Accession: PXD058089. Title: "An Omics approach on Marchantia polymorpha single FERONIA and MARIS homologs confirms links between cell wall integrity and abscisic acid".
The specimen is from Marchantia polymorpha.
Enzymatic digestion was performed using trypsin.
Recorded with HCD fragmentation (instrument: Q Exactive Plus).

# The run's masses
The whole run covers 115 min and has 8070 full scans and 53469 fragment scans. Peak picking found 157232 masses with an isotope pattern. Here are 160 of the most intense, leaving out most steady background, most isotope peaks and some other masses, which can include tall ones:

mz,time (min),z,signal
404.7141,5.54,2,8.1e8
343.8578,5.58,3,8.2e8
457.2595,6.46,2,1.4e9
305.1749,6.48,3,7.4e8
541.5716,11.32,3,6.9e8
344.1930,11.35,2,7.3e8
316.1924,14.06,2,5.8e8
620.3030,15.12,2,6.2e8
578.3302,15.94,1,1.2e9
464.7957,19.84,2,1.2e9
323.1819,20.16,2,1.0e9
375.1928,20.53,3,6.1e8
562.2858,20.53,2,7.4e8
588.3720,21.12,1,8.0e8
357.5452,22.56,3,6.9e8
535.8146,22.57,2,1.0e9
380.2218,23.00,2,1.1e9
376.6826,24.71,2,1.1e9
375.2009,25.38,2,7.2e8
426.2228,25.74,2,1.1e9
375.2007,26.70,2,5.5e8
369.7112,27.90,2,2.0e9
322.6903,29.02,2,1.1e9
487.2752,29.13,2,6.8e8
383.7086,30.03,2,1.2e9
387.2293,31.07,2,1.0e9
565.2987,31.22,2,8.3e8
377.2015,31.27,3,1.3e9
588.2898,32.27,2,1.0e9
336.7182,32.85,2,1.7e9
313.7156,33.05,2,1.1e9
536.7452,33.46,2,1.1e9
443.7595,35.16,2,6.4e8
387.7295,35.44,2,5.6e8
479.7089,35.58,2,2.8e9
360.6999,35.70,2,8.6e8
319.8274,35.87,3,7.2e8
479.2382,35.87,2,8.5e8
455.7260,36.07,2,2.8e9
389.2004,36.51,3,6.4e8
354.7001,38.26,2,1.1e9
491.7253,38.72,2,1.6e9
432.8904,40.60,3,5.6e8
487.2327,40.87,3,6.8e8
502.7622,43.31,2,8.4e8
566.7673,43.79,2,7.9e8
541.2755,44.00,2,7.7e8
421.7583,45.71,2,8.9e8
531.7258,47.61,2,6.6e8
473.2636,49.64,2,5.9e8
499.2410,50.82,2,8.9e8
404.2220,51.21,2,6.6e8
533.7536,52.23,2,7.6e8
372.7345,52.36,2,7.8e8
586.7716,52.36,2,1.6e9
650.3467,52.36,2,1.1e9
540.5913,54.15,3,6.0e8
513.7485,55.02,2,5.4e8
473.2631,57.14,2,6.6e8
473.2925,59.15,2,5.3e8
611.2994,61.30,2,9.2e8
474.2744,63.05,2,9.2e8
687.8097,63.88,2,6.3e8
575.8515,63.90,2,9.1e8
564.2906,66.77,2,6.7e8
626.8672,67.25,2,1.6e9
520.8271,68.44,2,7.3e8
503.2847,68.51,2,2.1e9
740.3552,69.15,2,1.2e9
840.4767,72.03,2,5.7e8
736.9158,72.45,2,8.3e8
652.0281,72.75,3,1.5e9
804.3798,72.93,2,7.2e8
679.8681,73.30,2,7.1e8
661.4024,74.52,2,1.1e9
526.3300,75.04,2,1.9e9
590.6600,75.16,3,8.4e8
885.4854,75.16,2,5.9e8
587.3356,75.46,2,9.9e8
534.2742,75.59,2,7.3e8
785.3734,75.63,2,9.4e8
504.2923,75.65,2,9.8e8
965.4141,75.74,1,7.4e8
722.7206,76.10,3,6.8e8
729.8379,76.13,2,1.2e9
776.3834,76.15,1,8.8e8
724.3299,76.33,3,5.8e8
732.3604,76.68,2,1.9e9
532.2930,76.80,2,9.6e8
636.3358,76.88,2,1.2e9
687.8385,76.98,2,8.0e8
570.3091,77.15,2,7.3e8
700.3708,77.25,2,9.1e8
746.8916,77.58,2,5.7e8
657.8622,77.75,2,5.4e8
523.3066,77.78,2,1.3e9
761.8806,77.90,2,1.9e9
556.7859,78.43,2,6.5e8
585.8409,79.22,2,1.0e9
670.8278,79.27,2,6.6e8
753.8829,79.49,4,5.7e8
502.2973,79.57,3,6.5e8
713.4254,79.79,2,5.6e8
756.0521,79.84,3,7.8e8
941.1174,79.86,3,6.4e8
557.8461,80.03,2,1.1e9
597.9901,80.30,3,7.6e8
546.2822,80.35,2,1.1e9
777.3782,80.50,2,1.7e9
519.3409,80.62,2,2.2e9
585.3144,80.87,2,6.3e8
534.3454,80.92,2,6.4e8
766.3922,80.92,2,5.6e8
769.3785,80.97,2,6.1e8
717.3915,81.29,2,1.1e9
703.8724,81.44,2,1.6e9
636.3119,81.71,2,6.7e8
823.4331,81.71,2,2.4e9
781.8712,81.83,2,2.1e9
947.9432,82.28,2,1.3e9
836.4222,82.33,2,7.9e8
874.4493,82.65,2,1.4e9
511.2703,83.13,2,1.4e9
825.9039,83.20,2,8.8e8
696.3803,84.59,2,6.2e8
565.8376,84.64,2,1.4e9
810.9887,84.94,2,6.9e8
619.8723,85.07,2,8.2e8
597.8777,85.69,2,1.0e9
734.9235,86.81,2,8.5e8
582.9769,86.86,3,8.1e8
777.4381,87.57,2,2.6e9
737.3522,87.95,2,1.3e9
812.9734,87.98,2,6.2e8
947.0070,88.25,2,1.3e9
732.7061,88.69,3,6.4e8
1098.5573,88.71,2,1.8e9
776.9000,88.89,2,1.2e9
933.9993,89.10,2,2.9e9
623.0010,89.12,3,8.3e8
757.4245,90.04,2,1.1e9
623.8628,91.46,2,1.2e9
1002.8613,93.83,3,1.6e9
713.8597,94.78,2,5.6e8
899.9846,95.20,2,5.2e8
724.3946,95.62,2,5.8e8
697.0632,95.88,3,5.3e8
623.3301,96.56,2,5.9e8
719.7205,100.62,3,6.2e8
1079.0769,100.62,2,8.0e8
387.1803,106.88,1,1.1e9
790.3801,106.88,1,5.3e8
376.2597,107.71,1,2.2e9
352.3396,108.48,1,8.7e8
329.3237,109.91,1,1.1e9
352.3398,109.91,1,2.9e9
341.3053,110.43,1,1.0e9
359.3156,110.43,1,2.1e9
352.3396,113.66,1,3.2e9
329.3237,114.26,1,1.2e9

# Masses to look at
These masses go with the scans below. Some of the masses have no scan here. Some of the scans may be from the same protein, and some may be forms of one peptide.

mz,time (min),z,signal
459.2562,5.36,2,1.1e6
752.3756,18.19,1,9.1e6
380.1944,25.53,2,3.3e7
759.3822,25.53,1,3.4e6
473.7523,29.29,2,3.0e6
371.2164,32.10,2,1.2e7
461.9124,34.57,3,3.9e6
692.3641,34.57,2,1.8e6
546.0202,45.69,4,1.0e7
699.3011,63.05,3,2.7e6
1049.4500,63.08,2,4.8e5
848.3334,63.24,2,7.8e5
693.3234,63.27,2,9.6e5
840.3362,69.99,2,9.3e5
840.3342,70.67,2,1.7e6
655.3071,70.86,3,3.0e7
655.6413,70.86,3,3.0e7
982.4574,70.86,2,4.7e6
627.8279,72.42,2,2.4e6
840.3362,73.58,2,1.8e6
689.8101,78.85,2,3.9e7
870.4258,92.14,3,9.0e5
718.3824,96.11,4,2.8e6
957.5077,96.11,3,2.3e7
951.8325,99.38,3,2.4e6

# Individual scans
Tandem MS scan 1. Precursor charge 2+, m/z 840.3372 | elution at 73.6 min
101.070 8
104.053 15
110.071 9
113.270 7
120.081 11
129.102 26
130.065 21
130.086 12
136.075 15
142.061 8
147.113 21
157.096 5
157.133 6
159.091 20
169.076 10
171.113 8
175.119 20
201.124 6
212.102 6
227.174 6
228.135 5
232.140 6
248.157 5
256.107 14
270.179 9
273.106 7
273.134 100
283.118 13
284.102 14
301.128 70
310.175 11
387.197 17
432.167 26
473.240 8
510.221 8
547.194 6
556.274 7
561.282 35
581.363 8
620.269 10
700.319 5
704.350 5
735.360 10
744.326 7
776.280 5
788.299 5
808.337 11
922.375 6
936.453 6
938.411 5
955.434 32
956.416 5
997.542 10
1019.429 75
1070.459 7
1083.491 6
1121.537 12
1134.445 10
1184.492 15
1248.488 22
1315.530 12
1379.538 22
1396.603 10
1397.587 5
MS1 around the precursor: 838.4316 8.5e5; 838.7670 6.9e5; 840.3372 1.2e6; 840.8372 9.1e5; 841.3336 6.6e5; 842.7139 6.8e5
Rank 1: NWMNDPNGMM[+15.9949]YYK (prob. 90%); or NWMNDPNGM[+15.9949]MYYK (prob. 5%)
The peaks do not settle the modification site.
Protein: Beta-fructofuranosidase (AXG93_411s1070, A0A176VH93)
Assigned peaks for the leading candidate:
101.070 8 ?
104.053 15 imm M
110.071 9 ?
113.270 7 ?
120.081 11 ?
129.102 26 y1-H2O
130.065 21 ?
130.086 12 y1-NH3
136.075 15 imm Y
142.061 8 ?
147.113 21 y1
157.096 5 ?
157.133 6 ?
159.091 20 imm W
169.076 10 ?
171.113 8 ?
175.119 20 ?
201.124 6 ?
212.102 6 PN internal
227.174 6 ?
228.135 5 ?
232.140 6 ?
248.157 5 ?
256.107 14 ?
270.179 9 ?
273.106 7 ?
273.134 100 a2
283.118 13 b2-H2O
284.102 14 b2-NH3
301.128 70 b2
310.175 11 y2
387.197 17 ?
432.167 26 b3
473.240 8 y3
510.221 8 y8^2+
547.194 6 WMND internal
556.274 7 y4-CH4SO
561.282 35 ?
581.363 8 ?
620.269 10 y4
700.319 5 ?
704.350 5 ?
735.360 10 ?
744.326 7 ?
776.280 5 ?
788.299 5 ?
808.337 11 y6
922.375 6 y7
936.453 6 ?
938.411 5 ?
955.434 32 y8-CH4SO
956.416 5 ?
997.542 10 ?
1019.429 75 y8
1070.459 7 y9-CH4SO
1083.491 6 ?
1121.537 12 ?
1134.445 10 y9
1184.492 15 ?
1248.488 22 y10
1315.530 12 ?
1379.538 22 y11
1396.603 10 ?
1397.587 5 ?

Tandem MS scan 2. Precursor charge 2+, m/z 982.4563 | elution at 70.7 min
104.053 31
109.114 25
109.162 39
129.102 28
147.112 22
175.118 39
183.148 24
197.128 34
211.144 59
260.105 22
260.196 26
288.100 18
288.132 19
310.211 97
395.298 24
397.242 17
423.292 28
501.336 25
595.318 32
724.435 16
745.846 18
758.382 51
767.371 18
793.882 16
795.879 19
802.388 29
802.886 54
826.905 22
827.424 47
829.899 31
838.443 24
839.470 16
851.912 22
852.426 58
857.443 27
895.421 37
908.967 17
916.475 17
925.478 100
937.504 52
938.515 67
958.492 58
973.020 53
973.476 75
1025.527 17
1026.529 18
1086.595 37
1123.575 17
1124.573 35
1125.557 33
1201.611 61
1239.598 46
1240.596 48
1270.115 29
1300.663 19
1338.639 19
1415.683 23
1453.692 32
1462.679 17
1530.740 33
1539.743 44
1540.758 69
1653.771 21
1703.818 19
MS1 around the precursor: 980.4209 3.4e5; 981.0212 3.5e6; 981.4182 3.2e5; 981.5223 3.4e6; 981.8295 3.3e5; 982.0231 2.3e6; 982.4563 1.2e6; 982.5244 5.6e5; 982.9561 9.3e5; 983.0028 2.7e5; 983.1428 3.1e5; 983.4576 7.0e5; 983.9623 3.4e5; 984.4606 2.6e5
Rank 1: SSMQDDVDKTVYGTYVR (prob. 99%)
Protein: Beta-fructofuranosidase (AXG93_411s1070, A0A176VH93)
Assigned peaks:
104.053 31 imm M
109.114 25 ?
109.162 39 ?
129.102 28 ?
147.112 22 ?
175.118 39 y1
183.148 24 ?
197.128 34 ?
211.144 59 ?
260.105 22 ?
260.196 26 ?
288.100 18 b3-H2O
288.132 19 ?
310.211 97 ?
395.298 24 ?
397.242 17 ?
423.292 28 ?
501.336 25 ?
595.318 32 y5
724.435 16 ?
745.846 18 ?
758.382 51 y6
767.371 18 ?
793.882 16 ?
795.879 19 ?
802.388 29 ?
802.886 54 ?
826.905 22 ?
827.424 47 ?
829.899 31 y14^2+
838.443 24 ?
839.470 16 ?
851.912 22 ?
852.426 58 ?
857.443 27 y7
895.421 37 y15^2+
908.967 17 ?
916.475 17 ?
925.478 100 ?
937.504 52 ?
938.515 67 ?
958.492 58 y8
973.020 53 ?
973.476 75 ?
1025.527 17 ?
1026.529 18 ?
1086.595 37 y9
1123.575 17 ?
1124.573 35 ?
1125.557 33 ?
1201.611 61 y10
1239.598 46 ?
1240.596 48 ?
1270.115 29 ?
1300.663 19 ?
1338.639 19 ?
1415.683 23 ?
1453.692 32 ?
1462.679 17 ?
1530.740 33 y13
1539.743 44 ?
1540.758 69 ?
1653.771 21 ?
1703.818 19 ?
Likely interfering peptide: IPVISNVDGEPHSDAAVIK [z=2] - y1 147.112, b2 211.144, y2 260.196, b3 310.211, b4 423.292, y5 501.336, y9 937.504, y11 1123.575

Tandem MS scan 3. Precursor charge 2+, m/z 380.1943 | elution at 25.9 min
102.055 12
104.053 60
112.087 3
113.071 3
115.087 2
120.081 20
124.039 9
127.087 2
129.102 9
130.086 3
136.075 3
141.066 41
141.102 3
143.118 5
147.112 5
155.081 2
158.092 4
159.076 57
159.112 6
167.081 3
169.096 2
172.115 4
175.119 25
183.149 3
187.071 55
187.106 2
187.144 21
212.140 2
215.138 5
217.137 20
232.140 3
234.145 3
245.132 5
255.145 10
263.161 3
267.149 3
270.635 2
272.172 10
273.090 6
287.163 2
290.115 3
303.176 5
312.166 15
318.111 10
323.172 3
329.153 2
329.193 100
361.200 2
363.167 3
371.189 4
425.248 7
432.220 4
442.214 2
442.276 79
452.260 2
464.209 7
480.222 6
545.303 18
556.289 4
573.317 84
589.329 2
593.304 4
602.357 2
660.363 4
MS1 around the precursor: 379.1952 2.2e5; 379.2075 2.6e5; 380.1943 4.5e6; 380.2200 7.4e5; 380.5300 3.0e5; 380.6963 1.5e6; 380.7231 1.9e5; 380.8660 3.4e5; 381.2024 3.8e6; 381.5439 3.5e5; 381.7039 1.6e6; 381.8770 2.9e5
Rank 1: GEMLGPR (prob. 99%)
Protein: SPRY domain-containing protein (AXG93_1112s1270, A0A176WAG5)
Assigned peaks:
102.055 12 imm E
104.053 60 imm M
112.087 3 imm R-NH3
113.071 3 ?
115.087 2 ?
120.081 20 ?
124.039 9 ?
127.087 2 GP-CO internal
129.102 9 ?
130.086 3 ?
136.075 3 ?
141.066 41 ?
141.102 3 ?
143.118 5 ?
147.112 5 ?
155.081 2 GP internal
158.092 4 y1-NH3
159.076 57 a2
159.112 6 ?
167.081 3 ?
169.096 2 ?
172.115 4 ?
175.119 25 y1
183.149 3 ?
187.071 55 b2
187.106 2 ?
187.144 21 ?
212.140 2 ?
215.138 5 ?
217.137 20 ML-CO internal
232.140 3 ?
234.145 3 ?
245.132 5 ML internal
255.145 10 y2-NH3
263.161 3 ?
267.149 3 ?
270.635 2 ?
272.172 10 y2
273.090 6 ?
287.163 2 y5^2+
290.115 3 a3
303.176 5 ?
312.166 15 y3-NH3
318.111 10 b3
323.172 3 ?
329.153 2 ?
329.193 100 y3
361.200 2 ?
363.167 3 ?
371.189 4 precursor-H2O^2+
425.248 7 y4-NH3
432.220 4 ?
442.214 2 ?
442.276 79 y4
452.260 2 ?
464.209 7 ?
480.222 6 ?
545.303 18 ?
556.289 4 y5-NH3
573.317 84 y5
589.329 2 ?
593.304 4 ?
602.357 2 ?
660.363 4 ?

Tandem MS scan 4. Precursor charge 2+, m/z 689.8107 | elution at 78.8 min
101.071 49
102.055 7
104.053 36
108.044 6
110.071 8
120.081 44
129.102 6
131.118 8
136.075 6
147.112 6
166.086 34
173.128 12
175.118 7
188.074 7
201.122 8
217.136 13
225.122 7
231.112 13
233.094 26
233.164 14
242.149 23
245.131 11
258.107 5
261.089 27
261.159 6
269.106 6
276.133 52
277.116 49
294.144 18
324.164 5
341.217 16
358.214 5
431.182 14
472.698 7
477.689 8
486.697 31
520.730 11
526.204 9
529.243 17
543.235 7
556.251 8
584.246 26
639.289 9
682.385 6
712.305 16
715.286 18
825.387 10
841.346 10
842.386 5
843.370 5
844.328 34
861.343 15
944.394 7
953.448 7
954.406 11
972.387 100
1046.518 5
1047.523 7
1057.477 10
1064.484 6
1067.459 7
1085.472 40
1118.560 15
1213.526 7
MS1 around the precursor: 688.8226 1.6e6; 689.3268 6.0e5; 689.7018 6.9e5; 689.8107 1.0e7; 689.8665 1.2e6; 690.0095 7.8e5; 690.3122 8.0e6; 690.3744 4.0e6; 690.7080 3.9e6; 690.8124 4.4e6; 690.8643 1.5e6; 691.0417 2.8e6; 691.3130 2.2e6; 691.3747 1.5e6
Rank 1: MESVHMEQLQF (prob. 99%)
Protein: Beta-fructofuranosidase (AXG93_411s1070, A0A176VH93)
Assigned peaks:
101.071 49 imm Q
102.055 7 imm E
104.053 36 imm M
108.044 6 ?
110.071 8 imm H
120.081 44 imm F
129.102 6 ?
131.118 8 ?
136.075 6 ?
147.112 6 ?
166.086 34 y1
173.128 12 ?
175.118 7 ?
188.074 7 ?
201.122 8 ?
217.136 13 ?
225.122 7 ?
231.112 13 ?
233.094 26 a2
233.164 14 ?
242.149 23 QL internal
245.131 11 ?
258.107 5 EQ internal
261.089 27 b2
261.159 6 ?
269.106 6 HM internal
276.133 52 y2-H2O
277.116 49 y2-NH3
294.144 18 y2
324.164 5 SVH internal
341.217 16 ?
358.214 5 ?
431.182 14 ?
472.698 7 ?
477.689 8 b8-H2O^2+
486.697 31 b8^2+
520.730 11 ?
526.204 9 HMEQ internal
529.243 17 ?
543.235 7 b9^2+
556.251 8 a5
584.246 26 b5
639.289 9 ?
682.385 6 ?
712.305 16 ?
715.286 18 b6
825.387 10 ?
841.346 10 ?
842.386 5 ?
843.370 5 ?
844.328 34 b7
861.343 15 ?
944.394 7 a8
953.448 7 ?
954.406 11 ?
972.387 100 b8
1046.518 5 ?
1047.523 7 ?
1057.477 10 a9
1064.484 6 ?
1067.459 7 b9-H2O
1085.472 40 b9
1118.560 15 ?
1213.526 7 b10

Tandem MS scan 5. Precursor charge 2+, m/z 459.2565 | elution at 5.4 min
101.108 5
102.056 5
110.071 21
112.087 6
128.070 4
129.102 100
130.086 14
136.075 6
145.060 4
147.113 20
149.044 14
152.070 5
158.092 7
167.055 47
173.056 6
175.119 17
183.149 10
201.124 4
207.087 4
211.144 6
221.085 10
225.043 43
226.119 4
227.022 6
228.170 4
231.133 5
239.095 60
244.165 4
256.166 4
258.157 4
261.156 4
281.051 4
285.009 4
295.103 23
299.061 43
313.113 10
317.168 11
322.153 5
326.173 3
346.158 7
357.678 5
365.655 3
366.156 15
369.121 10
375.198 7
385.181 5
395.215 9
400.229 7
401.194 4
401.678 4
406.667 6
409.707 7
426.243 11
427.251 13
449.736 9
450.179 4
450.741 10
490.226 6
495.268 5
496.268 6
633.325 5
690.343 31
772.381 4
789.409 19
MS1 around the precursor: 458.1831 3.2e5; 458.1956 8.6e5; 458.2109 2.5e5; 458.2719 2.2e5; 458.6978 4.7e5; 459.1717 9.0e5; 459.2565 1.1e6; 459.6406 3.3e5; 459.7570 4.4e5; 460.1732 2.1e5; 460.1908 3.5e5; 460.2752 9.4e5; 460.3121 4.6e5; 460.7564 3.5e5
Rank 1: KVSLDNNK (prob. 99%)
Protein: Beta-fructofuranosidase (AXG93_411s1070, A0A176VH93)
Assigned peaks:
101.108 5 a1
102.056 5 ?
110.071 21 ?
112.087 6 ?
128.070 4 ?
129.102 100 y1-H2O
130.086 14 y1-NH3
136.075 6 ?
145.060 4 ?
147.113 20 y1
149.044 14 ?
152.070 5 ?
158.092 7 ?
167.055 47 ?
173.056 6 ?
175.119 17 ?
183.149 10 ?
201.124 4 ?
207.087 4 ?
211.144 6 b2-NH3
221.085 10 ?
225.043 43 ?
226.119 4 ?
227.022 6 ?
228.170 4 b2
231.133 5 ?
239.095 60 ?
244.165 4 ?
256.166 4 ?
258.157 4 ?
261.156 4 y2
281.051 4 ?
285.009 4 ?
295.103 23 ?
299.061 43 ?
313.113 10 ?
317.168 11 ?
322.153 5 ?
326.173 3 ?
346.158 7 ?
357.678 5 ?
365.655 3 ?
366.156 15 ?
369.121 10 ?
375.198 7 y3
385.181 5 ?
395.215 9 ?
400.229 7 ?
401.194 4 ?
401.678 4 ?
406.667 6 ?
409.707 7 ?
426.243 11 ?
427.251 13 ?
449.736 9 ?
450.179 4 ?
450.741 10 precursor-NH3^2+
490.226 6 y4
495.268 5 ?
496.268 6 ?
633.325 5 ?
690.343 31 y6
772.381 4 y7-NH3
789.409 19 y7

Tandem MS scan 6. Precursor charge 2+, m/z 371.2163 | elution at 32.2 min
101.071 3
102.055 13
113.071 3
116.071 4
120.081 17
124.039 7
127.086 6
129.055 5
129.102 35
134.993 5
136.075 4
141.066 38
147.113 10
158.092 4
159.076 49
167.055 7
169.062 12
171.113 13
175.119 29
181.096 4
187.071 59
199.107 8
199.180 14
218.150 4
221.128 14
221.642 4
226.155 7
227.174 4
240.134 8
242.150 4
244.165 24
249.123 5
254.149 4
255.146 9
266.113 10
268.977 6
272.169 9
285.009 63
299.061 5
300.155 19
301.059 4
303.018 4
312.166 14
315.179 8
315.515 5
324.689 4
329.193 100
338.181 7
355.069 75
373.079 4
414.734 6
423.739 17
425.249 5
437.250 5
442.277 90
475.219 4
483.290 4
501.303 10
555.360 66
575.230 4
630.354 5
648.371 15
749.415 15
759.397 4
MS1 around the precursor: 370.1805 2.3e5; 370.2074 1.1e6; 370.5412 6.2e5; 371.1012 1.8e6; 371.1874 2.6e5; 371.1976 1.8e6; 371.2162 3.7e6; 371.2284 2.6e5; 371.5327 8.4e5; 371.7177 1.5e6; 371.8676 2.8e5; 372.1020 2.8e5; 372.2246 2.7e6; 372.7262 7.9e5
Rank 1: GEILGPR (prob. 50%); or GELLGPR (prob. 50%)
These differ only by I and L, which have the same mass.
Protein: SPRY domain-containing protein (AXG93_1112s1270, A0A176WAG5)
Assigned peaks for the leading candidate:
101.071 3 ?
102.055 13 imm E
113.071 3 ?
116.071 4 ?
120.081 17 ?
124.039 7 ?
127.086 6 ?
129.055 5 ?
129.102 35 ?
134.993 5 ?
136.075 4 ?
141.066 38 ?
147.113 10 ?
158.092 4 y1-NH3
159.076 49 a2
167.055 7 ?
169.062 12 b2-H2O
171.113 13 LG internal
175.119 29 y1
181.096 4 ?
187.071 59 b2
199.107 8 ?
199.180 14 IL-CO internal
218.150 4 ?
221.128 14 ?
221.642 4 y4^2+
226.155 7 ?
227.174 4 IL internal
240.134 8 ?
242.150 4 ?
244.165 24 ?
249.123 5 ?
254.149 4 ?
255.146 9 y2-NH3
266.113 10 ?
268.977 6 ?
272.169 9 y2
285.009 63 ?
299.061 5 ?
300.155 19 b3
301.059 4 ?
303.018 4 ?
312.166 14 y3-NH3
315.179 8 ?
315.515 5 ?
324.689 4 ?
329.193 100 y3
338.181 7 ?
355.069 75 ?
373.079 4 ?
414.734 6 ?
423.739 17 ?
425.249 5 y4-NH3
437.250 5 ?
442.277 90 y4
475.219 4 ?
483.290 4 ?
501.303 10 ?
555.360 66 y5
575.230 4 ?
630.354 5 ?
648.371 15 ?
749.415 15 ?
759.397 4 ?

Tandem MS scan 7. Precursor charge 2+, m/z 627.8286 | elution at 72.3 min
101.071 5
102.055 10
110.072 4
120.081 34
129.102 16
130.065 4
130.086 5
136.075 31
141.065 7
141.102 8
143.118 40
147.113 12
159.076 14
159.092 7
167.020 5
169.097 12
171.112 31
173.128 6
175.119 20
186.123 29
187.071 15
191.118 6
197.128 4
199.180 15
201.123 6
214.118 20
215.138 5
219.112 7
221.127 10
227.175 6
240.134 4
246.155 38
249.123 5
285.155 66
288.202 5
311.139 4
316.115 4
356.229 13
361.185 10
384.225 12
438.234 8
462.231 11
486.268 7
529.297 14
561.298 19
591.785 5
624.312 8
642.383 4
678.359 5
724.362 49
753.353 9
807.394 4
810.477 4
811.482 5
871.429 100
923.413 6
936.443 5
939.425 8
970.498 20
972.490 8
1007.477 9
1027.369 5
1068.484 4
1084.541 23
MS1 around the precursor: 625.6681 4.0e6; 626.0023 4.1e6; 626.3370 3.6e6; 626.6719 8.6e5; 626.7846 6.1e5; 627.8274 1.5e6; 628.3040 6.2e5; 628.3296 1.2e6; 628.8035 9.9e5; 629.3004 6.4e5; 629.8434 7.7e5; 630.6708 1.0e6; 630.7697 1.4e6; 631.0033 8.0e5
Rank 1: AVNVFYVTDAR (prob. 99%)
Protein: ACT domain-containing protein (AXG93_1163s1170, A0A176VXT0)
Assigned peaks:
101.071 5 ?
102.055 10 ?
110.072 4 ?
120.081 34 imm F
129.102 16 ?
130.065 4 ?
130.086 5 ?
136.075 31 imm Y
141.065 7 ?
141.102 8 ?
143.118 40 a2
147.113 12 ?
159.076 14 DA-CO internal
159.092 7 ?
167.020 5 ?
169.097 12 ?
171.112 31 b2
173.128 6 VT-CO internal
175.119 20 y1
186.123 29 VN-CO internal
187.071 15 DA internal
191.118 6 ?
197.128 4 ?
199.180 15 ?
201.123 6 VT internal
214.118 20 VN internal
215.138 5 ?
219.112 7 ?
221.127 10 ?
227.175 6 ?
240.134 4 ?
246.155 38 y2
249.123 5 ?
285.155 66 b3
288.202 5 ?
311.139 4 FY internal
316.115 4 ?
356.229 13 a4
361.185 10 y3
384.225 12 b4
438.234 8 ?
462.231 11 y4
486.268 7 ?
529.297 14 ?
561.298 19 y5
591.785 5 ?
624.312 8 ?
642.383 4 ?
678.359 5 ?
724.362 49 y6
753.353 9 ?
807.394 4 ?
810.477 4 ?
811.482 5 ?
871.429 100 y7
923.413 6 ?
936.443 5 ?
939.425 8 ?
970.498 20 y8
972.490 8 ?
1007.477 9 ?
1027.369 5 ?
1068.484 4 ?
1084.541 23 y9

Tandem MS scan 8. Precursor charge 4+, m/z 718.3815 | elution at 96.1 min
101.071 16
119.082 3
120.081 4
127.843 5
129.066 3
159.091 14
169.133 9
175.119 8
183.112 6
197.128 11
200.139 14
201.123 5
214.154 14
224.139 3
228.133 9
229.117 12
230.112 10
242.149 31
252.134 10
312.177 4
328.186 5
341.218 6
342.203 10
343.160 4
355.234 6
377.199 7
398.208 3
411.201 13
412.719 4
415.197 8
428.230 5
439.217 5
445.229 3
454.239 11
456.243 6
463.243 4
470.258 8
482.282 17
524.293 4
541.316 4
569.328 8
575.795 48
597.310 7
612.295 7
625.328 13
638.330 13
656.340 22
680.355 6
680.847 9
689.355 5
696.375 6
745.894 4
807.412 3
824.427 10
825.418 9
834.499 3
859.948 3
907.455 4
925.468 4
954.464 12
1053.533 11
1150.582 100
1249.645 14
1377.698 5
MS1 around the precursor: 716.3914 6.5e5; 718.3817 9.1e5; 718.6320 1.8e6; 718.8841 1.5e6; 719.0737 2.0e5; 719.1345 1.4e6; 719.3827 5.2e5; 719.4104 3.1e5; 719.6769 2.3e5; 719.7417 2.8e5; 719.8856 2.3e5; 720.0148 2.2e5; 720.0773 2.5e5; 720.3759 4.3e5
Rank 1: QIWLDPATQVDLIQVPVEEVDGLHR (prob. 99%)
Protein: Beta-fructofuranosidase (AXG93_411s1070, A0A176VH93)
Assigned peaks:
101.071 16 a1
119.082 3 ?
120.081 4 ?
127.843 5 ?
129.066 3 ?
159.091 14 imm W
169.133 9 VP-CO internal
175.119 8 y1
183.112 6 ?
197.128 11 VP internal
200.139 14 QV-CO internal
201.123 5 LD-CO internal
214.154 14 a2
224.139 3 b2-H2O
228.133 9 QV internal
229.117 12 LD internal
230.112 10 TQ internal
242.149 31 b2
252.134 10 ?
312.177 4 y2
328.186 5 VDL internal
341.218 6 IQV internal
342.203 10 DLI internal
343.160 4 QVD internal
355.234 6 LIQ internal
377.199 7 ?
398.208 3 ?
411.201 13 b3-NH3
412.719 4 ?
415.197 8 WLD internal
428.230 5 b3
439.217 5 ?
445.229 3 ?
454.239 11 ?
456.243 6 QVDL internal
463.243 4 ?
470.258 8 DLIQ internal
482.282 17 y4
524.293 4 b4-NH3
541.316 4 b4
569.328 8 ?
575.795 48 y10^2+
597.310 7 y5
612.295 7 PATQVD internal
625.328 13 y11^2+
638.330 13 b5-H2O
656.340 22 b5
680.355 6 y12-H2O^2+
680.847 9 y12-NH3^2+
689.355 5 y12^2+
696.375 6 y6
745.894 4 y13^2+
807.412 3 b7-NH3
824.427 10 b7
825.418 9 y7
834.499 3 ?
859.948 3 y15^2+
907.455 4 b8-H2O
925.468 4 b8
954.464 12 y8
1053.533 11 b9
1150.582 100 y10
1249.645 14 y11
1377.698 5 y12

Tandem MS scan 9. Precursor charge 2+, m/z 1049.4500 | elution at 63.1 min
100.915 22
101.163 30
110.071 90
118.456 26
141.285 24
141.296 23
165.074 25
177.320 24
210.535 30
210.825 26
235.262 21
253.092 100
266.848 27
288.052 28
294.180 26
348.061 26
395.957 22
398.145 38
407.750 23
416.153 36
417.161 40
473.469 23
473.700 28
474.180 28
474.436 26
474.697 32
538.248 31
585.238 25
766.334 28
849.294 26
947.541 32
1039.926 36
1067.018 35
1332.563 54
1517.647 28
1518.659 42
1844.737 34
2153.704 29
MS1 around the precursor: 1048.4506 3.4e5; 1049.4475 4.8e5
Rank 1: HDYYSVGTYNEQTDEFK via the M+2 peak (prob. 60%); or HDYYSVGTYN[+0.9840]EQTDEFK via the M+1 peak (prob. 20%); or HDYYSVGTYNEQ[+0.9840]TDEFK via the M+1 peak (prob. 5%)
Either deamidation, or the instrument picked a heavier isotope.
Protein: Beta-fructofuranosidase (AXG93_411s1070, A0A176VH93)
Assigned peaks for the leading candidate:
100.915 22 ?
101.163 30 ?
110.071 90 imm H
118.456 26 ?
141.285 24 ?
141.296 23 ?
165.074 25 ?
177.320 24 ?
210.535 30 ?
210.825 26 ?
235.262 21 ?
253.092 100 b2
266.848 27 ?
288.052 28 ?
294.180 26 y2
348.061 26 ?
395.957 22 ?
398.145 38 b3-H2O
407.750 23 ?
416.153 36 b3
417.161 40 ?
473.469 23 ?
473.700 28 ?
474.180 28 EQTD internal
474.436 26 ?
474.697 32 ?
538.248 31 y4
585.238 25 ?
766.334 28 ?
849.294 26 ?
947.541 32 ?
1039.926 36 precursor-NH3^2+
1067.018 35 ?
1332.563 54 ?
1517.647 28 y13
1518.659 42 y13 isotope
1844.737 34 ?
2153.704 29 ?

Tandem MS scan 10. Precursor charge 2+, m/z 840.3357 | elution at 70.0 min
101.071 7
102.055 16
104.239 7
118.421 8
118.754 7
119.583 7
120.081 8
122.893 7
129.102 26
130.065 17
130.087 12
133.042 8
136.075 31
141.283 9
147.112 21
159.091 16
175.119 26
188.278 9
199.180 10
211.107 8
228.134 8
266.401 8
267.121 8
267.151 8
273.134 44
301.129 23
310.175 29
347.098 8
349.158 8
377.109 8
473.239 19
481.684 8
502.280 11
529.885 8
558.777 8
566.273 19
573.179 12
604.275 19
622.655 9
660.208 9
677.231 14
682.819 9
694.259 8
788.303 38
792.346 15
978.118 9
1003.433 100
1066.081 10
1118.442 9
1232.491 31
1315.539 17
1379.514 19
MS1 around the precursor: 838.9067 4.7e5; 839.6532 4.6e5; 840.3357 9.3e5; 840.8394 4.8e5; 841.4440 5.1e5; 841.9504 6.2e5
The same precursor as scan 1, but 4 min earlier. A modification may sit on another residue here, which would move the fragments between the two sites. Shared peaks include scan 1's b2, y1, y2 and y3.
Rank 1: NWM[+15.9949]NDPNGMMYYK (prob. 99%)
Protein: Beta-fructofuranosidase (AXG93_411s1070, A0A176VH93)
Assigned peaks:
101.071 7 ?
102.055 16 ?
104.239 7 ?
118.421 8 ?
118.754 7 ?
119.583 7 ?
120.081 8 ?
122.893 7 ?
129.102 26 y1-H2O
130.065 17 ?
130.087 12 y1-NH3
133.042 8 ?
136.075 31 imm Y
141.283 9 ?
147.112 21 y1
159.091 16 imm W
175.119 26 ?
188.278 9 ?
199.180 10 ?
211.107 8 ?
228.134 8 ?
266.401 8 ?
267.121 8 ?
267.151 8 ?
273.134 44 a2
301.129 23 b2
310.175 29 y2
347.098 8 ?
349.158 8 ?
377.109 8 M[+15.9949]ND internal
473.239 19 y3
481.684 8 ?
502.280 11 ?
529.885 8 ?
558.777 8 ?
566.273 19 ?
573.179 12 ?
604.275 19 y4
622.655 9 ?
660.208 9 b5-NH3
677.231 14 b5
682.819 9 ?
694.259 8 ?
788.303 38 ?
792.346 15 y6
978.118 9 ?
1003.433 100 y8
1066.081 10 ?
1118.442 9 ?
1232.491 31 y10
1315.539 17 y11-CH4SO
1379.514 19 ?

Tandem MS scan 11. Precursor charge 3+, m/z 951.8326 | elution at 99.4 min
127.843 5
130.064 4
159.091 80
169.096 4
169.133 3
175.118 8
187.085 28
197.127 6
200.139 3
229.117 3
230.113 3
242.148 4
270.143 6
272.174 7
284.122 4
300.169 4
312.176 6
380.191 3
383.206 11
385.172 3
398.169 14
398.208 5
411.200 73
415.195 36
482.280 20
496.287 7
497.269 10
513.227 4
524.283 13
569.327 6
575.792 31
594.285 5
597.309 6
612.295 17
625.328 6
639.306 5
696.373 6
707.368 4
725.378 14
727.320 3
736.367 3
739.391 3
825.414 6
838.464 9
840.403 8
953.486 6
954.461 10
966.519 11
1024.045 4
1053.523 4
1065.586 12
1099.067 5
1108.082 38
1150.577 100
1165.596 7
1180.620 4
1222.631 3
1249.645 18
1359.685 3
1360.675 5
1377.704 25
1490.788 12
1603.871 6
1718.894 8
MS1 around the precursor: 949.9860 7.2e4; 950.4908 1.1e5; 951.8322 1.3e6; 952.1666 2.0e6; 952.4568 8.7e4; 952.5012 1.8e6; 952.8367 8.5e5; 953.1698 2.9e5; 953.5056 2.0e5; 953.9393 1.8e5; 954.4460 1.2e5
Compared with scan 8, the neutral mass is about 17.02 Da lighter. Recurring here: scan 8's y6, y7, y8, y10, y10^2+, y11, y11^2+ and y12. Shifted by that mass: that scan's b3 to 411.200, b4 to 524.283, b5 to 639.306.
Rank 1: [-17.0265]-QIWLDPATQVDLIQVPVEEVDGLHR (prob. 99%)
Protein: Beta-fructofuranosidase (AXG93_411s1070, A0A176VH93)
Assigned peaks:
127.843 5 ?
130.064 4 ?
159.091 80 imm W
169.096 4 PA internal
169.133 3 ?
175.118 8 y1
187.085 28 ?
197.127 6 a2
200.139 3 ?
229.117 3 LD internal
230.113 3 TQ internal
242.148 4 IQ internal
270.143 6 PAT internal
272.174 7 IW-CO internal
284.122 4 DPA internal
300.169 4 IW internal
312.176 6 y2
380.191 3 ?
383.206 11 a3
385.172 3 DPAT internal
398.169 14 ?
398.208 5 ?
411.200 73 b3
415.195 36 WLD internal
482.280 20 y4
496.287 7 a4
497.269 10 PATQV internal
513.227 4 ?
524.283 13 b4
569.327 6 ?
575.792 31 y10^2+
594.285 5 ?
597.309 6 y5
612.295 17 PATQVD internal
625.328 6 y11^2+
639.306 5 b5
696.373 6 y6
707.368 4 ?
725.378 14 ?
727.320 3 ?
736.367 3 b6
739.391 3 ?
825.414 6 y7
838.464 9 ?
840.403 8 ?
953.486 6 ?
954.461 10 y8
966.519 11 ?
1024.045 4 y18^2+
1053.523 4 y9
1065.586 12 ?
1099.067 5 y20-H2O^2+
1108.082 38 y20^2+
1150.577 100 y10
1165.596 7 y21^2+
1180.620 4 ?
1222.631 3 ?
1249.645 18 y11
1359.685 3 y12-H2O
1360.675 5 y12-NH3
1377.704 25 y12
1490.788 12 y13
1603.871 6 y14
1718.894 8 y15

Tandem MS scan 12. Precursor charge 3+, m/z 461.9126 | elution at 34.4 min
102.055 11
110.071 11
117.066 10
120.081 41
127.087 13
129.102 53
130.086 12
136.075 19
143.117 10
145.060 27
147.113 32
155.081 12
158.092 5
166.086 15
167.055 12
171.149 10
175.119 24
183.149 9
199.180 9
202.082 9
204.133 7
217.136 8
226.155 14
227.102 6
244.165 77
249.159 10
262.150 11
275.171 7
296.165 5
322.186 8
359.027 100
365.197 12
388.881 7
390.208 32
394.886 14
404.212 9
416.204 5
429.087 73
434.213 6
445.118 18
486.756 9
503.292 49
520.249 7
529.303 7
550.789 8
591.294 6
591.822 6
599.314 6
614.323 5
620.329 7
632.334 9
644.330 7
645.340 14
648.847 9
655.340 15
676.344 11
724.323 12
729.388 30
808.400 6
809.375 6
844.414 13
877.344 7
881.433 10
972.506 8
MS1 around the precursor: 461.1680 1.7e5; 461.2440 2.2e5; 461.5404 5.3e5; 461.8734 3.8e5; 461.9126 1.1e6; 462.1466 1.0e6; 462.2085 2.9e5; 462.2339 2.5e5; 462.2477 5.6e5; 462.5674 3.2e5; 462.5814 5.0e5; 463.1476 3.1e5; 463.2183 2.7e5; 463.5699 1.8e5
Rank 1: SGGPIKDPELQSR (prob. 99%)
Protein: ACT domain-containing protein (AXG93_1163s1170, A0A176VXT0)
Assigned peaks:
102.055 11 imm E
110.071 11 ?
117.066 10 a2
120.081 41 ?
127.087 13 ?
129.102 53 ?
130.086 12 ?
136.075 19 ?
143.117 10 ?
145.060 27 b2
147.113 32 ?
155.081 12 ?
158.092 5 y1-NH3
166.086 15 ?
167.055 12 ?
171.149 10 ?
175.119 24 y1
183.149 9 ?
199.180 9 ?
202.082 9 b3
204.133 7 ?
217.136 8 ?
226.155 14 ?
227.102 6 ?
244.165 77 ?
249.159 10 ?
262.150 11 y2
275.171 7 ?
296.165 5 ?
322.186 8 ?
359.027 100 ?
365.197 12 y6^2+
388.881 7 ?
390.208 32 y3
394.886 14 y10^3+
404.212 9 ?
416.204 5 ?
429.087 73 ?
434.213 6 ?
445.118 18 ?
486.756 9 y8^2+
503.292 49 y4
520.249 7 ?
529.303 7 ?
550.789 8 ?
591.294 6 ?
591.822 6 y10^2+
599.314 6 ?
614.323 5 y5-H2O
620.329 7 ?
632.334 9 y5
644.330 7 ?
645.340 14 ?
648.847 9 y12^2+
655.340 15 b7
676.344 11 ?
724.323 12 ?
729.388 30 y6
808.400 6 ?
809.375 6 ?
844.414 13 y7
877.344 7 ?
881.433 10 b9
972.506 8 y8

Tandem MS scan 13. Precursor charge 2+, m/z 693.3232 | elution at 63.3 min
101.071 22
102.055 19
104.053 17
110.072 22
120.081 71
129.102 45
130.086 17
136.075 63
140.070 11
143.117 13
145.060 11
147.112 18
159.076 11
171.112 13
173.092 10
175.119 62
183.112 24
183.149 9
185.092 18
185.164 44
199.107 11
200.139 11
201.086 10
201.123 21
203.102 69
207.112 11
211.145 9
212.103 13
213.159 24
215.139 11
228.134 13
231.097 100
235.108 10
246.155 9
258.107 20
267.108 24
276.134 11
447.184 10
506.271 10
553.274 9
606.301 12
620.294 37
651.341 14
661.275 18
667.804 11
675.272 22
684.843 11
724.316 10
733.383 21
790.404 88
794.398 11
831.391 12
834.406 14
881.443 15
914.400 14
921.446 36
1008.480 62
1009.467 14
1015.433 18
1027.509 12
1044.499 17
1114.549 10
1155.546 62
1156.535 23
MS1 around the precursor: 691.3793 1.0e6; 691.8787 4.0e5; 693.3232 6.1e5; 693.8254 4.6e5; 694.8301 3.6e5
Rank 1: TEFSMGLTNTER (prob. 99%)
Protein: ACT domain-containing protein (AXG93_1163s1170, A0A176VXT0)
Assigned peaks:
101.071 22 ?
102.055 19 imm E
104.053 17 imm M
110.072 22 ?
120.081 71 imm F
129.102 45 ?
130.086 17 ?
136.075 63 ?
140.070 11 ?
143.117 13 GL-CO internal
145.060 11 ?
147.112 18 ?
159.076 11 ?
171.112 13 GL internal
173.092 10 ?
175.119 62 y1
183.112 24 ?
183.149 9 ?
185.092 18 ?
185.164 44 ?
199.107 11 ?
200.139 11 ?
201.086 10 ?
201.123 21 ?
203.102 69 a2
207.112 11 FS-CO internal
211.145 9 ?
212.103 13 ?
213.159 24 ?
215.139 11 LT internal
228.134 13 ?
231.097 100 b2
235.108 10 FS internal
246.155 9 ?
258.107 20 ?
267.108 24 ?
276.134 11 ?
447.184 10 b4-H2O
506.271 10 ?
553.274 9 ?
606.301 12 ?
620.294 37 y5
651.341 14 ?
661.275 18 ?
667.804 11 ?
675.272 22 ?
684.843 11 ?
724.316 10 ?
733.383 21 y6
790.404 88 y7
794.398 11 ?
831.391 12 ?
834.406 14 ?
881.443 15 ?
914.400 14 ?
921.446 36 y8
1008.480 62 y9
1009.467 14 ?
1015.433 18 ?
1027.509 12 ?
1044.499 17 ?
1114.549 10 ?
1155.546 62 y10
1156.535 23 ?

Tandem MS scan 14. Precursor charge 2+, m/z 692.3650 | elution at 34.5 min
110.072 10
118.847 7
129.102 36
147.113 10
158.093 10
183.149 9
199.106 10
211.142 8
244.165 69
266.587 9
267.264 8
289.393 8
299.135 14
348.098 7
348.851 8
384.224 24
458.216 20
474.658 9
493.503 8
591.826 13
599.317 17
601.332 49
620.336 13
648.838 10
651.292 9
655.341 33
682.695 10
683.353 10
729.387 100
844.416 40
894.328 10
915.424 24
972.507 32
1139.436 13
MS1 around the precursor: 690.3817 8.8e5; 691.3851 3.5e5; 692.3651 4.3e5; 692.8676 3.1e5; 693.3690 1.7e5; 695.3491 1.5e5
Same neutral mass as scan 12, at another charge and at about the same time. Shared peaks include that scan's b7, y6, y7, y8 and y10^2+.
Rank 1: SGGPIKDPELQSR (prob. 99%)
Protein: ACT domain-containing protein (AXG93_1163s1170, A0A176VXT0)
Assigned peaks:
110.072 10 ?
118.847 7 ?
129.102 36 ?
147.113 10 ?
158.093 10 y1-NH3
183.149 9 PI-CO internal
199.106 10 ?
211.142 8 PI internal
244.165 69 ?
266.587 9 ?
267.264 8 ?
289.393 8 ?
299.135 14 b4
348.098 7 ?
348.851 8 ?
384.224 24 ?
458.216 20 ?
474.658 9 ?
493.503 8 ?
591.826 13 y10^2+
599.317 17 ?
601.332 49 ?
620.336 13 y11^2+
648.838 10 ?
651.292 9 ?
655.341 33 b7
682.695 10 ?
683.353 10 precursor-H2O^2+
729.387 100 y6
844.416 40 y7
894.328 10 ?
915.424 24 ?
972.507 32 y8
1139.436 13 ?

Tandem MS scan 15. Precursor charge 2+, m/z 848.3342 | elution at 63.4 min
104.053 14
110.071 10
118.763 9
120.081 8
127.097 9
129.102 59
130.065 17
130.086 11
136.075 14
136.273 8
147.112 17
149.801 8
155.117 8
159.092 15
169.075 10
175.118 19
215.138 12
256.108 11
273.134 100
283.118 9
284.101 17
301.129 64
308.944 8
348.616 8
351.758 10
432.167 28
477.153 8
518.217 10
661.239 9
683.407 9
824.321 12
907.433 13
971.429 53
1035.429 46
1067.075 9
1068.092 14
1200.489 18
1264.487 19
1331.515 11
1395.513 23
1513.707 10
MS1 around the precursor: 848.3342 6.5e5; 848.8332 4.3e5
Relative to scan 1, this peptide measures about 15.99 Da heavier. Recurring here: that scan's b2, b3 and y1. Shifted by that mass, divided by the ion's charge: that scan's y6 to 824.321, y8 to 1035.429, y8^2+ to 518.217, y10 to 1264.487, y11 to 1395.513.
Rank 1: NWMNDPNGM[+15.9949]M[+15.9949]YYK (prob. 90%)
Protein: Beta-fructofuranosidase (AXG93_411s1070, A0A176VH93)
Assigned peaks:
104.053 14 imm M
110.071 10 ?
118.763 9 ?
120.081 8 ?
127.097 9 ?
129.102 59 y1-H2O
130.065 17 ?
130.086 11 y1-NH3
136.075 14 imm Y
136.273 8 ?
147.112 17 y1
149.801 8 ?
155.117 8 ?
159.092 15 imm W
169.075 10 ?
175.118 19 ?
215.138 12 ?
256.108 11 ?
273.134 100 a2
283.118 9 b2-H2O
284.101 17 b2-NH3
301.129 64 b2
308.944 8 ?
348.616 8 ?
351.758 10 ?
432.167 28 b3
477.153 8 ?
518.217 10 y8^2+
661.239 9 b5
683.407 9 ?
824.321 12 y6
907.433 13 ?
971.429 53 y8-CH4SO
1035.429 46 y8
1067.075 9 ?
1068.092 14 ?
1200.489 18 y10-CH4SO
1264.487 19 y10
1331.515 11 ?
1395.513 23 y11
1513.707 10 ?

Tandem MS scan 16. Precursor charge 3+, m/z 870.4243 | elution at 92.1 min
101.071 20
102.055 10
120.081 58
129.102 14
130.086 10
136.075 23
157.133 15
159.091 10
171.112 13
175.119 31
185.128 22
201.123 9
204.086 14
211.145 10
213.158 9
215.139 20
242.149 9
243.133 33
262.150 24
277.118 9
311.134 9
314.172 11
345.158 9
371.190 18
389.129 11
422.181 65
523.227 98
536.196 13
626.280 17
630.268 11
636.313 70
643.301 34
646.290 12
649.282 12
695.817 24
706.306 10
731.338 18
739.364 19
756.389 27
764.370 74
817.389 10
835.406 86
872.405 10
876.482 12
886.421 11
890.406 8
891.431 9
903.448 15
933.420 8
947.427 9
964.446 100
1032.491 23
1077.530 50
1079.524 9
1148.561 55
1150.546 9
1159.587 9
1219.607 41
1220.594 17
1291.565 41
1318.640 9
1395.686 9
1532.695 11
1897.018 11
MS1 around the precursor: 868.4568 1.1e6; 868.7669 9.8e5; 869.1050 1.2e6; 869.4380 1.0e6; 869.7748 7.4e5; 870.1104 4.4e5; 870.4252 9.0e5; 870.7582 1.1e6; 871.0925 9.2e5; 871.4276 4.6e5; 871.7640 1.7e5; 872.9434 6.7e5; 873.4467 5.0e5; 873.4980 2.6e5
Rank 1: LEQSNALFEGSDVAALEAQLTC[+57.0215]SR (prob. 99%)
Protein: Beta-fructofuranosidase (AXG93_411s1070, A0A176VH93)
Assigned peaks:
101.071 20 imm Q
102.055 10 imm E
120.081 58 imm F
129.102 14 ?
130.086 10 ?
136.075 23 ?
157.133 15 AL-CO internal
159.091 10 ?
171.112 13 VA internal
175.119 31 y1
185.128 22 AL internal
201.123 9 ?
204.086 14 ?
211.145 10 ?
213.158 9 ?
215.139 20 a2
242.149 9 QL internal
243.133 33 b2
262.150 24 y2
277.118 9 FE internal
311.134 9 ?
314.172 11 ALE internal
345.158 9 ?
371.190 18 b3
389.129 11 EGSD internal
422.181 65 y3
523.227 98 y4
536.196 13 ?
626.280 17 b6-NH3
630.268 11 ?
636.313 70 y5
643.301 34 b6
646.290 12 ?
649.282 12 ?
695.817 24 ?
706.306 10 ?
731.338 18 ?
739.364 19 b7-NH3
756.389 27 b7
764.370 74 y6
817.389 10 y7-H2O
835.406 86 y7
872.405 10 ?
876.482 12 ?
886.421 11 b8-NH3
890.406 8 ?
891.431 9 ?
903.448 15 b8
933.420 8 ?
947.427 9 y8-NH3
964.446 100 y8
1032.491 23 b9
1077.530 50 y9
1079.524 9 ?
1148.561 55 y10
1150.546 9 ?
1159.587 9 ?
1219.607 41 y11
1220.594 17 ?
1291.565 41 b12
1318.640 9 ?
1395.686 9 ?
1532.695 11 b15
1897.018 11 ?

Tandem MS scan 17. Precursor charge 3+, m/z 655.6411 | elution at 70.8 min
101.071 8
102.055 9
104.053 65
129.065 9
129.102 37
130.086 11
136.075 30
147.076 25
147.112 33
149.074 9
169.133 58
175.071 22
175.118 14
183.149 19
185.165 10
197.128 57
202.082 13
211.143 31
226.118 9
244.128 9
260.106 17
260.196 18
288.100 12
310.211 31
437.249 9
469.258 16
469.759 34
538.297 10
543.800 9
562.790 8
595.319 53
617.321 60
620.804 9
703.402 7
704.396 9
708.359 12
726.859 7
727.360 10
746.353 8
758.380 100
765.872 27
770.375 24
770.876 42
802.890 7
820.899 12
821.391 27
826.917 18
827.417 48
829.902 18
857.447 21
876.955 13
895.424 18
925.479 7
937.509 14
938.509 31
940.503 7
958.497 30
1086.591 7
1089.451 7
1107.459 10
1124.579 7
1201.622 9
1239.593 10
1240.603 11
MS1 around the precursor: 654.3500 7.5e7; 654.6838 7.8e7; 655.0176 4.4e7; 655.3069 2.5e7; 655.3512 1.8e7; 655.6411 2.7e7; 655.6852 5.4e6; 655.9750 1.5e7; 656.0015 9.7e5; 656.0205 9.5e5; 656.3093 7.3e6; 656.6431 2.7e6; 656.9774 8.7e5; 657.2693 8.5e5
Rank 1: SSMQDDVDKTVYGTYVR via the M+1 peak (prob. 99%)
Protein: Beta-fructofuranosidase (AXG93_411s1070, A0A176VH93)
Assigned peaks:
101.071 8 imm Q
102.055 9 ?
104.053 65 imm M
129.065 9 ?
129.102 37 ?
130.086 11 ?
136.075 30 imm Y
147.076 25 a2
147.112 33 ?
149.074 9 ?
169.133 58 ?
175.071 22 b2
175.118 14 y1
183.149 19 ?
185.165 10 ?
197.128 57 ?
202.082 13 ?
211.143 31 ?
226.118 9 ?
244.128 9 DK internal
260.106 17 MQ internal
260.196 18 ?
288.100 12 b3-H2O
310.211 31 ?
437.249 9 y3
469.258 16 ?
469.759 34 ?
538.297 10 y4
543.800 9 y9^2+
562.790 8 ?
595.319 53 y5
617.321 60 ?
620.804 9 ?
703.402 7 ?
704.396 9 ?
708.359 12 y12^2+
726.859 7 ?
727.360 10 ?
746.353 8 ?
758.380 100 y6
765.872 27 y13^2+
770.375 24 ?
770.876 42 ?
802.890 7 ?
820.899 12 y14-H2O^2+
821.391 27 y14-NH3^2+
826.917 18 ?
827.417 48 ?
829.902 18 y14^2+
857.447 21 y7
876.955 13 ?
895.424 18 y15^2+
925.479 7 ?
937.509 14 ?
938.509 31 ?
940.503 7 ?
958.497 30 y8
1086.591 7 y9
1089.451 7 b10-H2O
1107.459 10 b10
1124.579 7 ?
1201.622 9 y10
1239.593 10 ?
1240.603 11 ?

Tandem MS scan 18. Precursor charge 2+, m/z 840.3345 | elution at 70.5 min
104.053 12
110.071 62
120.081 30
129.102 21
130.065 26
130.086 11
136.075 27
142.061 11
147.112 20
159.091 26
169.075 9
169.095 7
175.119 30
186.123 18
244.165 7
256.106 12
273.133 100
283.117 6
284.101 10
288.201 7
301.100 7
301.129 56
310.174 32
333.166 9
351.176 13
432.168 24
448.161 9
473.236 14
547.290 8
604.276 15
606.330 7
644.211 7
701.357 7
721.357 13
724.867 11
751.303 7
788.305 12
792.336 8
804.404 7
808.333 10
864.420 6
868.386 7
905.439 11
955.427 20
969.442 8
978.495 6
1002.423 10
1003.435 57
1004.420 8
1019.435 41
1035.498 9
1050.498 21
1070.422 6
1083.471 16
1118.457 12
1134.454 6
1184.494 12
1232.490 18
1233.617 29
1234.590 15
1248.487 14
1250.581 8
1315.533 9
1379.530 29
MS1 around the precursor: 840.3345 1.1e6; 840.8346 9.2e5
Same precursor as scan 10. A modification may sit on another residue here, which would move the fragments between the two sites. Recurring here: scan 10's b2, y1, y2, y3 and y4.
Rank 1: NWMNDPNGM[+15.9949]MYYK (prob. 90%)
Protein: Beta-fructofuranosidase (AXG93_411s1070, A0A176VH93)
Assigned peaks:
104.053 12 imm M
110.071 62 ?
120.081 30 ?
129.102 21 y1-H2O
130.065 26 ?
130.086 11 y1-NH3
136.075 27 imm Y
142.061 11 ?
147.112 20 y1
159.091 26 imm W
169.075 9 ?
169.095 7 ?
175.119 30 ?
186.123 18 ?
244.165 7 ?
256.106 12 ?
273.133 100 a2
283.117 6 b2-H2O
284.101 10 b2-NH3
288.201 7 ?
301.100 7 ?
301.129 56 b2
310.174 32 y2
333.166 9 ?
351.176 13 ?
432.168 24 b3
448.161 9 ?
473.236 14 y3
547.290 8 ?
604.276 15 y4
606.330 7 ?
644.211 7 b5-NH3
701.357 7 ?
721.357 13 ?
724.867 11 ?
751.303 7 ?
788.305 12 ?
792.336 8 ?
804.404 7 ?
808.333 10 y6
864.420 6 ?
868.386 7 ?
905.439 11 ?
955.427 20 y8-CH4SO
969.442 8 ?
978.495 6 ?
1002.423 10 ?
1003.435 57 ?
1004.420 8 ?
1019.435 41 y8
1035.498 9 ?
1050.498 21 ?
1070.422 6 ?
1083.471 16 ?
1118.457 12 ?
1134.454 6 y9
1184.494 12 y10-CH4SO
1232.490 18 ?
1233.617 29 ?
1234.590 15 ?
1248.487 14 y10
1250.581 8 ?
1315.533 9 y11-CH4SO
1379.530 29 y11

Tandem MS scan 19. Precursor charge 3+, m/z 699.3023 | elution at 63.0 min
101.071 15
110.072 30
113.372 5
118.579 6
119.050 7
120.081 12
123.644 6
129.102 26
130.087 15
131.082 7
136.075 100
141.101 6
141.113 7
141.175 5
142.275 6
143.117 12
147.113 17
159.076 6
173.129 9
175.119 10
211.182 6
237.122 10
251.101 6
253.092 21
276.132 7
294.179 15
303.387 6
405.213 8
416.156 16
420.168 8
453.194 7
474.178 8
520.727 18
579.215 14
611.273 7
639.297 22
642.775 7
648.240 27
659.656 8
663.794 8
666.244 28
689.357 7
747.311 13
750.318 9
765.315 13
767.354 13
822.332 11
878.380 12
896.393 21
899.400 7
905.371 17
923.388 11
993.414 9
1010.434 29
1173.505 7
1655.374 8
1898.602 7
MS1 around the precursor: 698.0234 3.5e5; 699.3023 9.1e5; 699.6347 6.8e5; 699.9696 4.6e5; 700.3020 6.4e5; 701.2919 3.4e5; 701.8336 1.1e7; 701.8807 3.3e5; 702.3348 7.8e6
Rank 1: HDYYSVGTYNEQTDEFK (prob. 99%)
Protein: Beta-fructofuranosidase (AXG93_411s1070, A0A176VH93)
Assigned peaks:
101.071 15 imm Q
110.072 30 imm H
113.372 5 ?
118.579 6 ?
119.050 7 ?
120.081 12 imm F
123.644 6 ?
129.102 26 y1-H2O
130.087 15 y1-NH3
131.082 7 GT-CO internal
136.075 100 imm Y
141.101 6 ?
141.113 7 ?
141.175 5 ?
142.275 6 ?
143.117 12 ?
147.113 17 y1
159.076 6 GT internal
173.129 9 ?
175.119 10 ?
211.182 6 ?
237.122 10 ?
251.101 6 YS internal
253.092 21 b2
276.132 7 ?
294.179 15 y2
303.387 6 ?
405.213 8 y3-H2O
416.156 16 b3
420.168 8 ?
453.194 7 b8-H2O^2+
474.178 8 EQTD internal
520.727 18 ?
579.215 14 b4
611.273 7 ?
639.297 22 y5
642.775 7 ?
648.240 27 b5-H2O
659.656 8 ?
663.794 8 ?
666.244 28 b5
689.357 7 ?
747.311 13 b6-H2O
750.318 9 y6-NH3
765.315 13 b6
767.354 13 y6
822.332 11 b7
878.380 12 y7-H2O
896.393 21 y7
899.400 7 ?
905.371 17 b8-H2O
923.388 11 b8
993.414 9 y8-NH3
1010.434 29 y8
1173.505 7 y9
1655.374 8 ?
1898.602 7 ?

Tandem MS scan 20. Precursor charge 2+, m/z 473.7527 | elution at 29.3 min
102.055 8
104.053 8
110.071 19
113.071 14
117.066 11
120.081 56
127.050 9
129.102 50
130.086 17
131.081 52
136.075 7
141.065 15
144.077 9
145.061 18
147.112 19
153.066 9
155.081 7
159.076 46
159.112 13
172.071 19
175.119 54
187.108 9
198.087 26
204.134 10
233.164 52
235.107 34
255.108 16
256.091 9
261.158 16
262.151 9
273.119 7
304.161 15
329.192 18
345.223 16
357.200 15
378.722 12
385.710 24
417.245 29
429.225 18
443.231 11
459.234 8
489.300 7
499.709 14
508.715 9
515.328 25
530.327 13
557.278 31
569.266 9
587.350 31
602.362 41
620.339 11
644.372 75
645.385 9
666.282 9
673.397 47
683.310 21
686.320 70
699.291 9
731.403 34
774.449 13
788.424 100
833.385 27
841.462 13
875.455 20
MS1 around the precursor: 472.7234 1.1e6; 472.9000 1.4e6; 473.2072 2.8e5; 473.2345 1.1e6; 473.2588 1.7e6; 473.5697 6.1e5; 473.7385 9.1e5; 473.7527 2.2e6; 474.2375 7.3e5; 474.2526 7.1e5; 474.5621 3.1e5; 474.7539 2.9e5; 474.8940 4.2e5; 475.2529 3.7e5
Rank 1: ASGSTIPASR (prob. 90%)
Protein: Partial AB-hydrolase lipase domain-containing protein (AXG93_1278s1040, A0A176WS32)
Assigned peaks:
102.055 8 ?
104.053 8 ?
110.071 19 ?
113.071 14 ?
117.066 11 ?
120.081 56 ?
127.050 9 ?
129.102 50 ?
130.086 17 ?
131.081 52 a2
136.075 7 ?
141.065 15 b2-H2O
144.077 9 ?
145.061 18 ?
147.112 19 ?
153.066 9 ?
155.081 7 ?
159.076 46 b2
159.112 13 ?
172.071 19 ?
175.119 54 y1
187.108 9 ?
198.087 26 b3-H2O
204.134 10 ?
233.164 52 ?
235.107 34 ?
255.108 16 ?
256.091 9 ?
261.158 16 ?
262.151 9 y2
273.119 7 ?
304.161 15 ?
329.192 18 ?
345.223 16 ?
357.200 15 y7-H2O^2+
378.722 12 ?
385.710 24 y8-H2O^2+
417.245 29 ?
429.225 18 y9-H2O^2+
443.231 11 ?
459.234 8 ?
489.300 7 ?
499.709 14 ?
508.715 9 ?
515.328 25 ?
530.327 13 ?
557.278 31 ?
569.266 9 ?
587.350 31 ?
602.362 41 ?
620.339 11 ?
644.372 75 y6
645.385 9 ?
666.282 9 ?
673.397 47 ?
683.310 21 ?
686.320 70 ?
699.291 9 ?
731.403 34 y7
774.449 13 ?
788.424 100 y8
833.385 27 ?
841.462 13 ?
875.455 20 y9

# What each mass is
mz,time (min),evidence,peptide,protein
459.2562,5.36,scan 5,KVSLDNNK,Beta-fructofuranosidase (A0A176VH93)
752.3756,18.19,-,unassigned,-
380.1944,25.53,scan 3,GEMLGPR,SPRY domain-containing protein (A0A176WAG5)
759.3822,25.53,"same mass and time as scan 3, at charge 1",GEMLGPR,SPRY domain-containing protein (A0A176WAG5)
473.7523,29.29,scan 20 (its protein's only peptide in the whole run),ASGSTIPASR,Partial AB-hydrolase lipase domain-containing protein (A0A176WS32) (rests on one peptide)
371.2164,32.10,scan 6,GEILGPR (I or L uncertain),SPRY domain-containing protein (A0A176WAG5)
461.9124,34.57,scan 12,SGGPIKDPELQSR,ACT domain-containing protein (A0A176VXT0)
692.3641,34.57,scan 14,SGGPIKDPELQSR,ACT domain-containing protein (A0A176VXT0)
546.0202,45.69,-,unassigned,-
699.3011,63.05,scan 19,HDYYSVGTYNEQTDEFK,Beta-fructofuranosidase (A0A176VH93)
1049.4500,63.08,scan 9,HDYYSVGTYNEQTDEFK via the M+2 peak (uncertain),Beta-fructofuranosidase (A0A176VH93)
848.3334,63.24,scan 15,NWMNDPNGM[+15.9949]M[+15.9949]YYK,Beta-fructofuranosidase (A0A176VH93)
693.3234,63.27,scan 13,TEFSMGLTNTER,ACT domain-containing protein (A0A176VXT0)
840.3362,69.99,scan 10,NWM[+15.9949]NDPNGMMYYK,Beta-fructofuranosidase (A0A176VH93)
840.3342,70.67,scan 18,NWMNDPNGM[+15.9949]MYYK,Beta-fructofuranosidase (A0A176VH93)
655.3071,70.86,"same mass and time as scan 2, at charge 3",SSMQDDVDKTVYGTYVR,Beta-fructofuranosidase (A0A176VH93)
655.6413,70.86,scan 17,SSMQDDVDKTVYGTYVR via the M+1 peak,Beta-fructofuranosidase (A0A176VH93)
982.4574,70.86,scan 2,SSMQDDVDKTVYGTYVR,Beta-fructofuranosidase (A0A176VH93)
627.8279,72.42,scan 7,AVNVFYVTDAR,ACT domain-containing protein (A0A176VXT0)
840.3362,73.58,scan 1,NWMNDPNGMM[+15.9949]YYK (site uncertain),Beta-fructofuranosidase (A0A176VH93)
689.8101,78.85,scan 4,MESVHMEQLQF,Beta-fructofuranosidase (A0A176VH93)
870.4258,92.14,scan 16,LEQSNALFEGSDVAALEAQLTC[+57.0215]SR,Beta-fructofuranosidase (A0A176VH93)
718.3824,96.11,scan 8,QIWLDPATQVDLIQVPVEEVDGLHR,Beta-fructofuranosidase (A0A176VH93)
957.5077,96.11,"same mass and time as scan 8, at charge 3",QIWLDPATQVDLIQVPVEEVDGLHR,Beta-fructofuranosidase (A0A176VH93)
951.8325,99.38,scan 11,[-17.0265]-QIWLDPATQVDLIQVPVEEVDGLHR,Beta-fructofuranosidase (A0A176VH93)

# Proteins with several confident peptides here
- Scans 1, 2, 4, 5, 8, 9, 10, 11, 15, 16, 17, 18 and 19: 7 peptides of Beta-fructofuranosidase (AXG93_411s1070, A0A176VH93). These scans cover residues 172-184, 390-414, 477-501, 538-561, 612-628 and 694-704 of its 704 residues.
- Scans 3 and 6: 2 peptides of SPRY domain-containing protein (AXG93_1112s1270, A0A176WAG5). These scans cover residues 594-607 of its 903 residues.
- Scans 7, 12, 13 and 14: 3 peptides of ACT domain-containing protein (AXG93_1163s1170, A0A176VXT0). These scans cover residues 192-204, 224-235 and 392-402 of its 473 residues.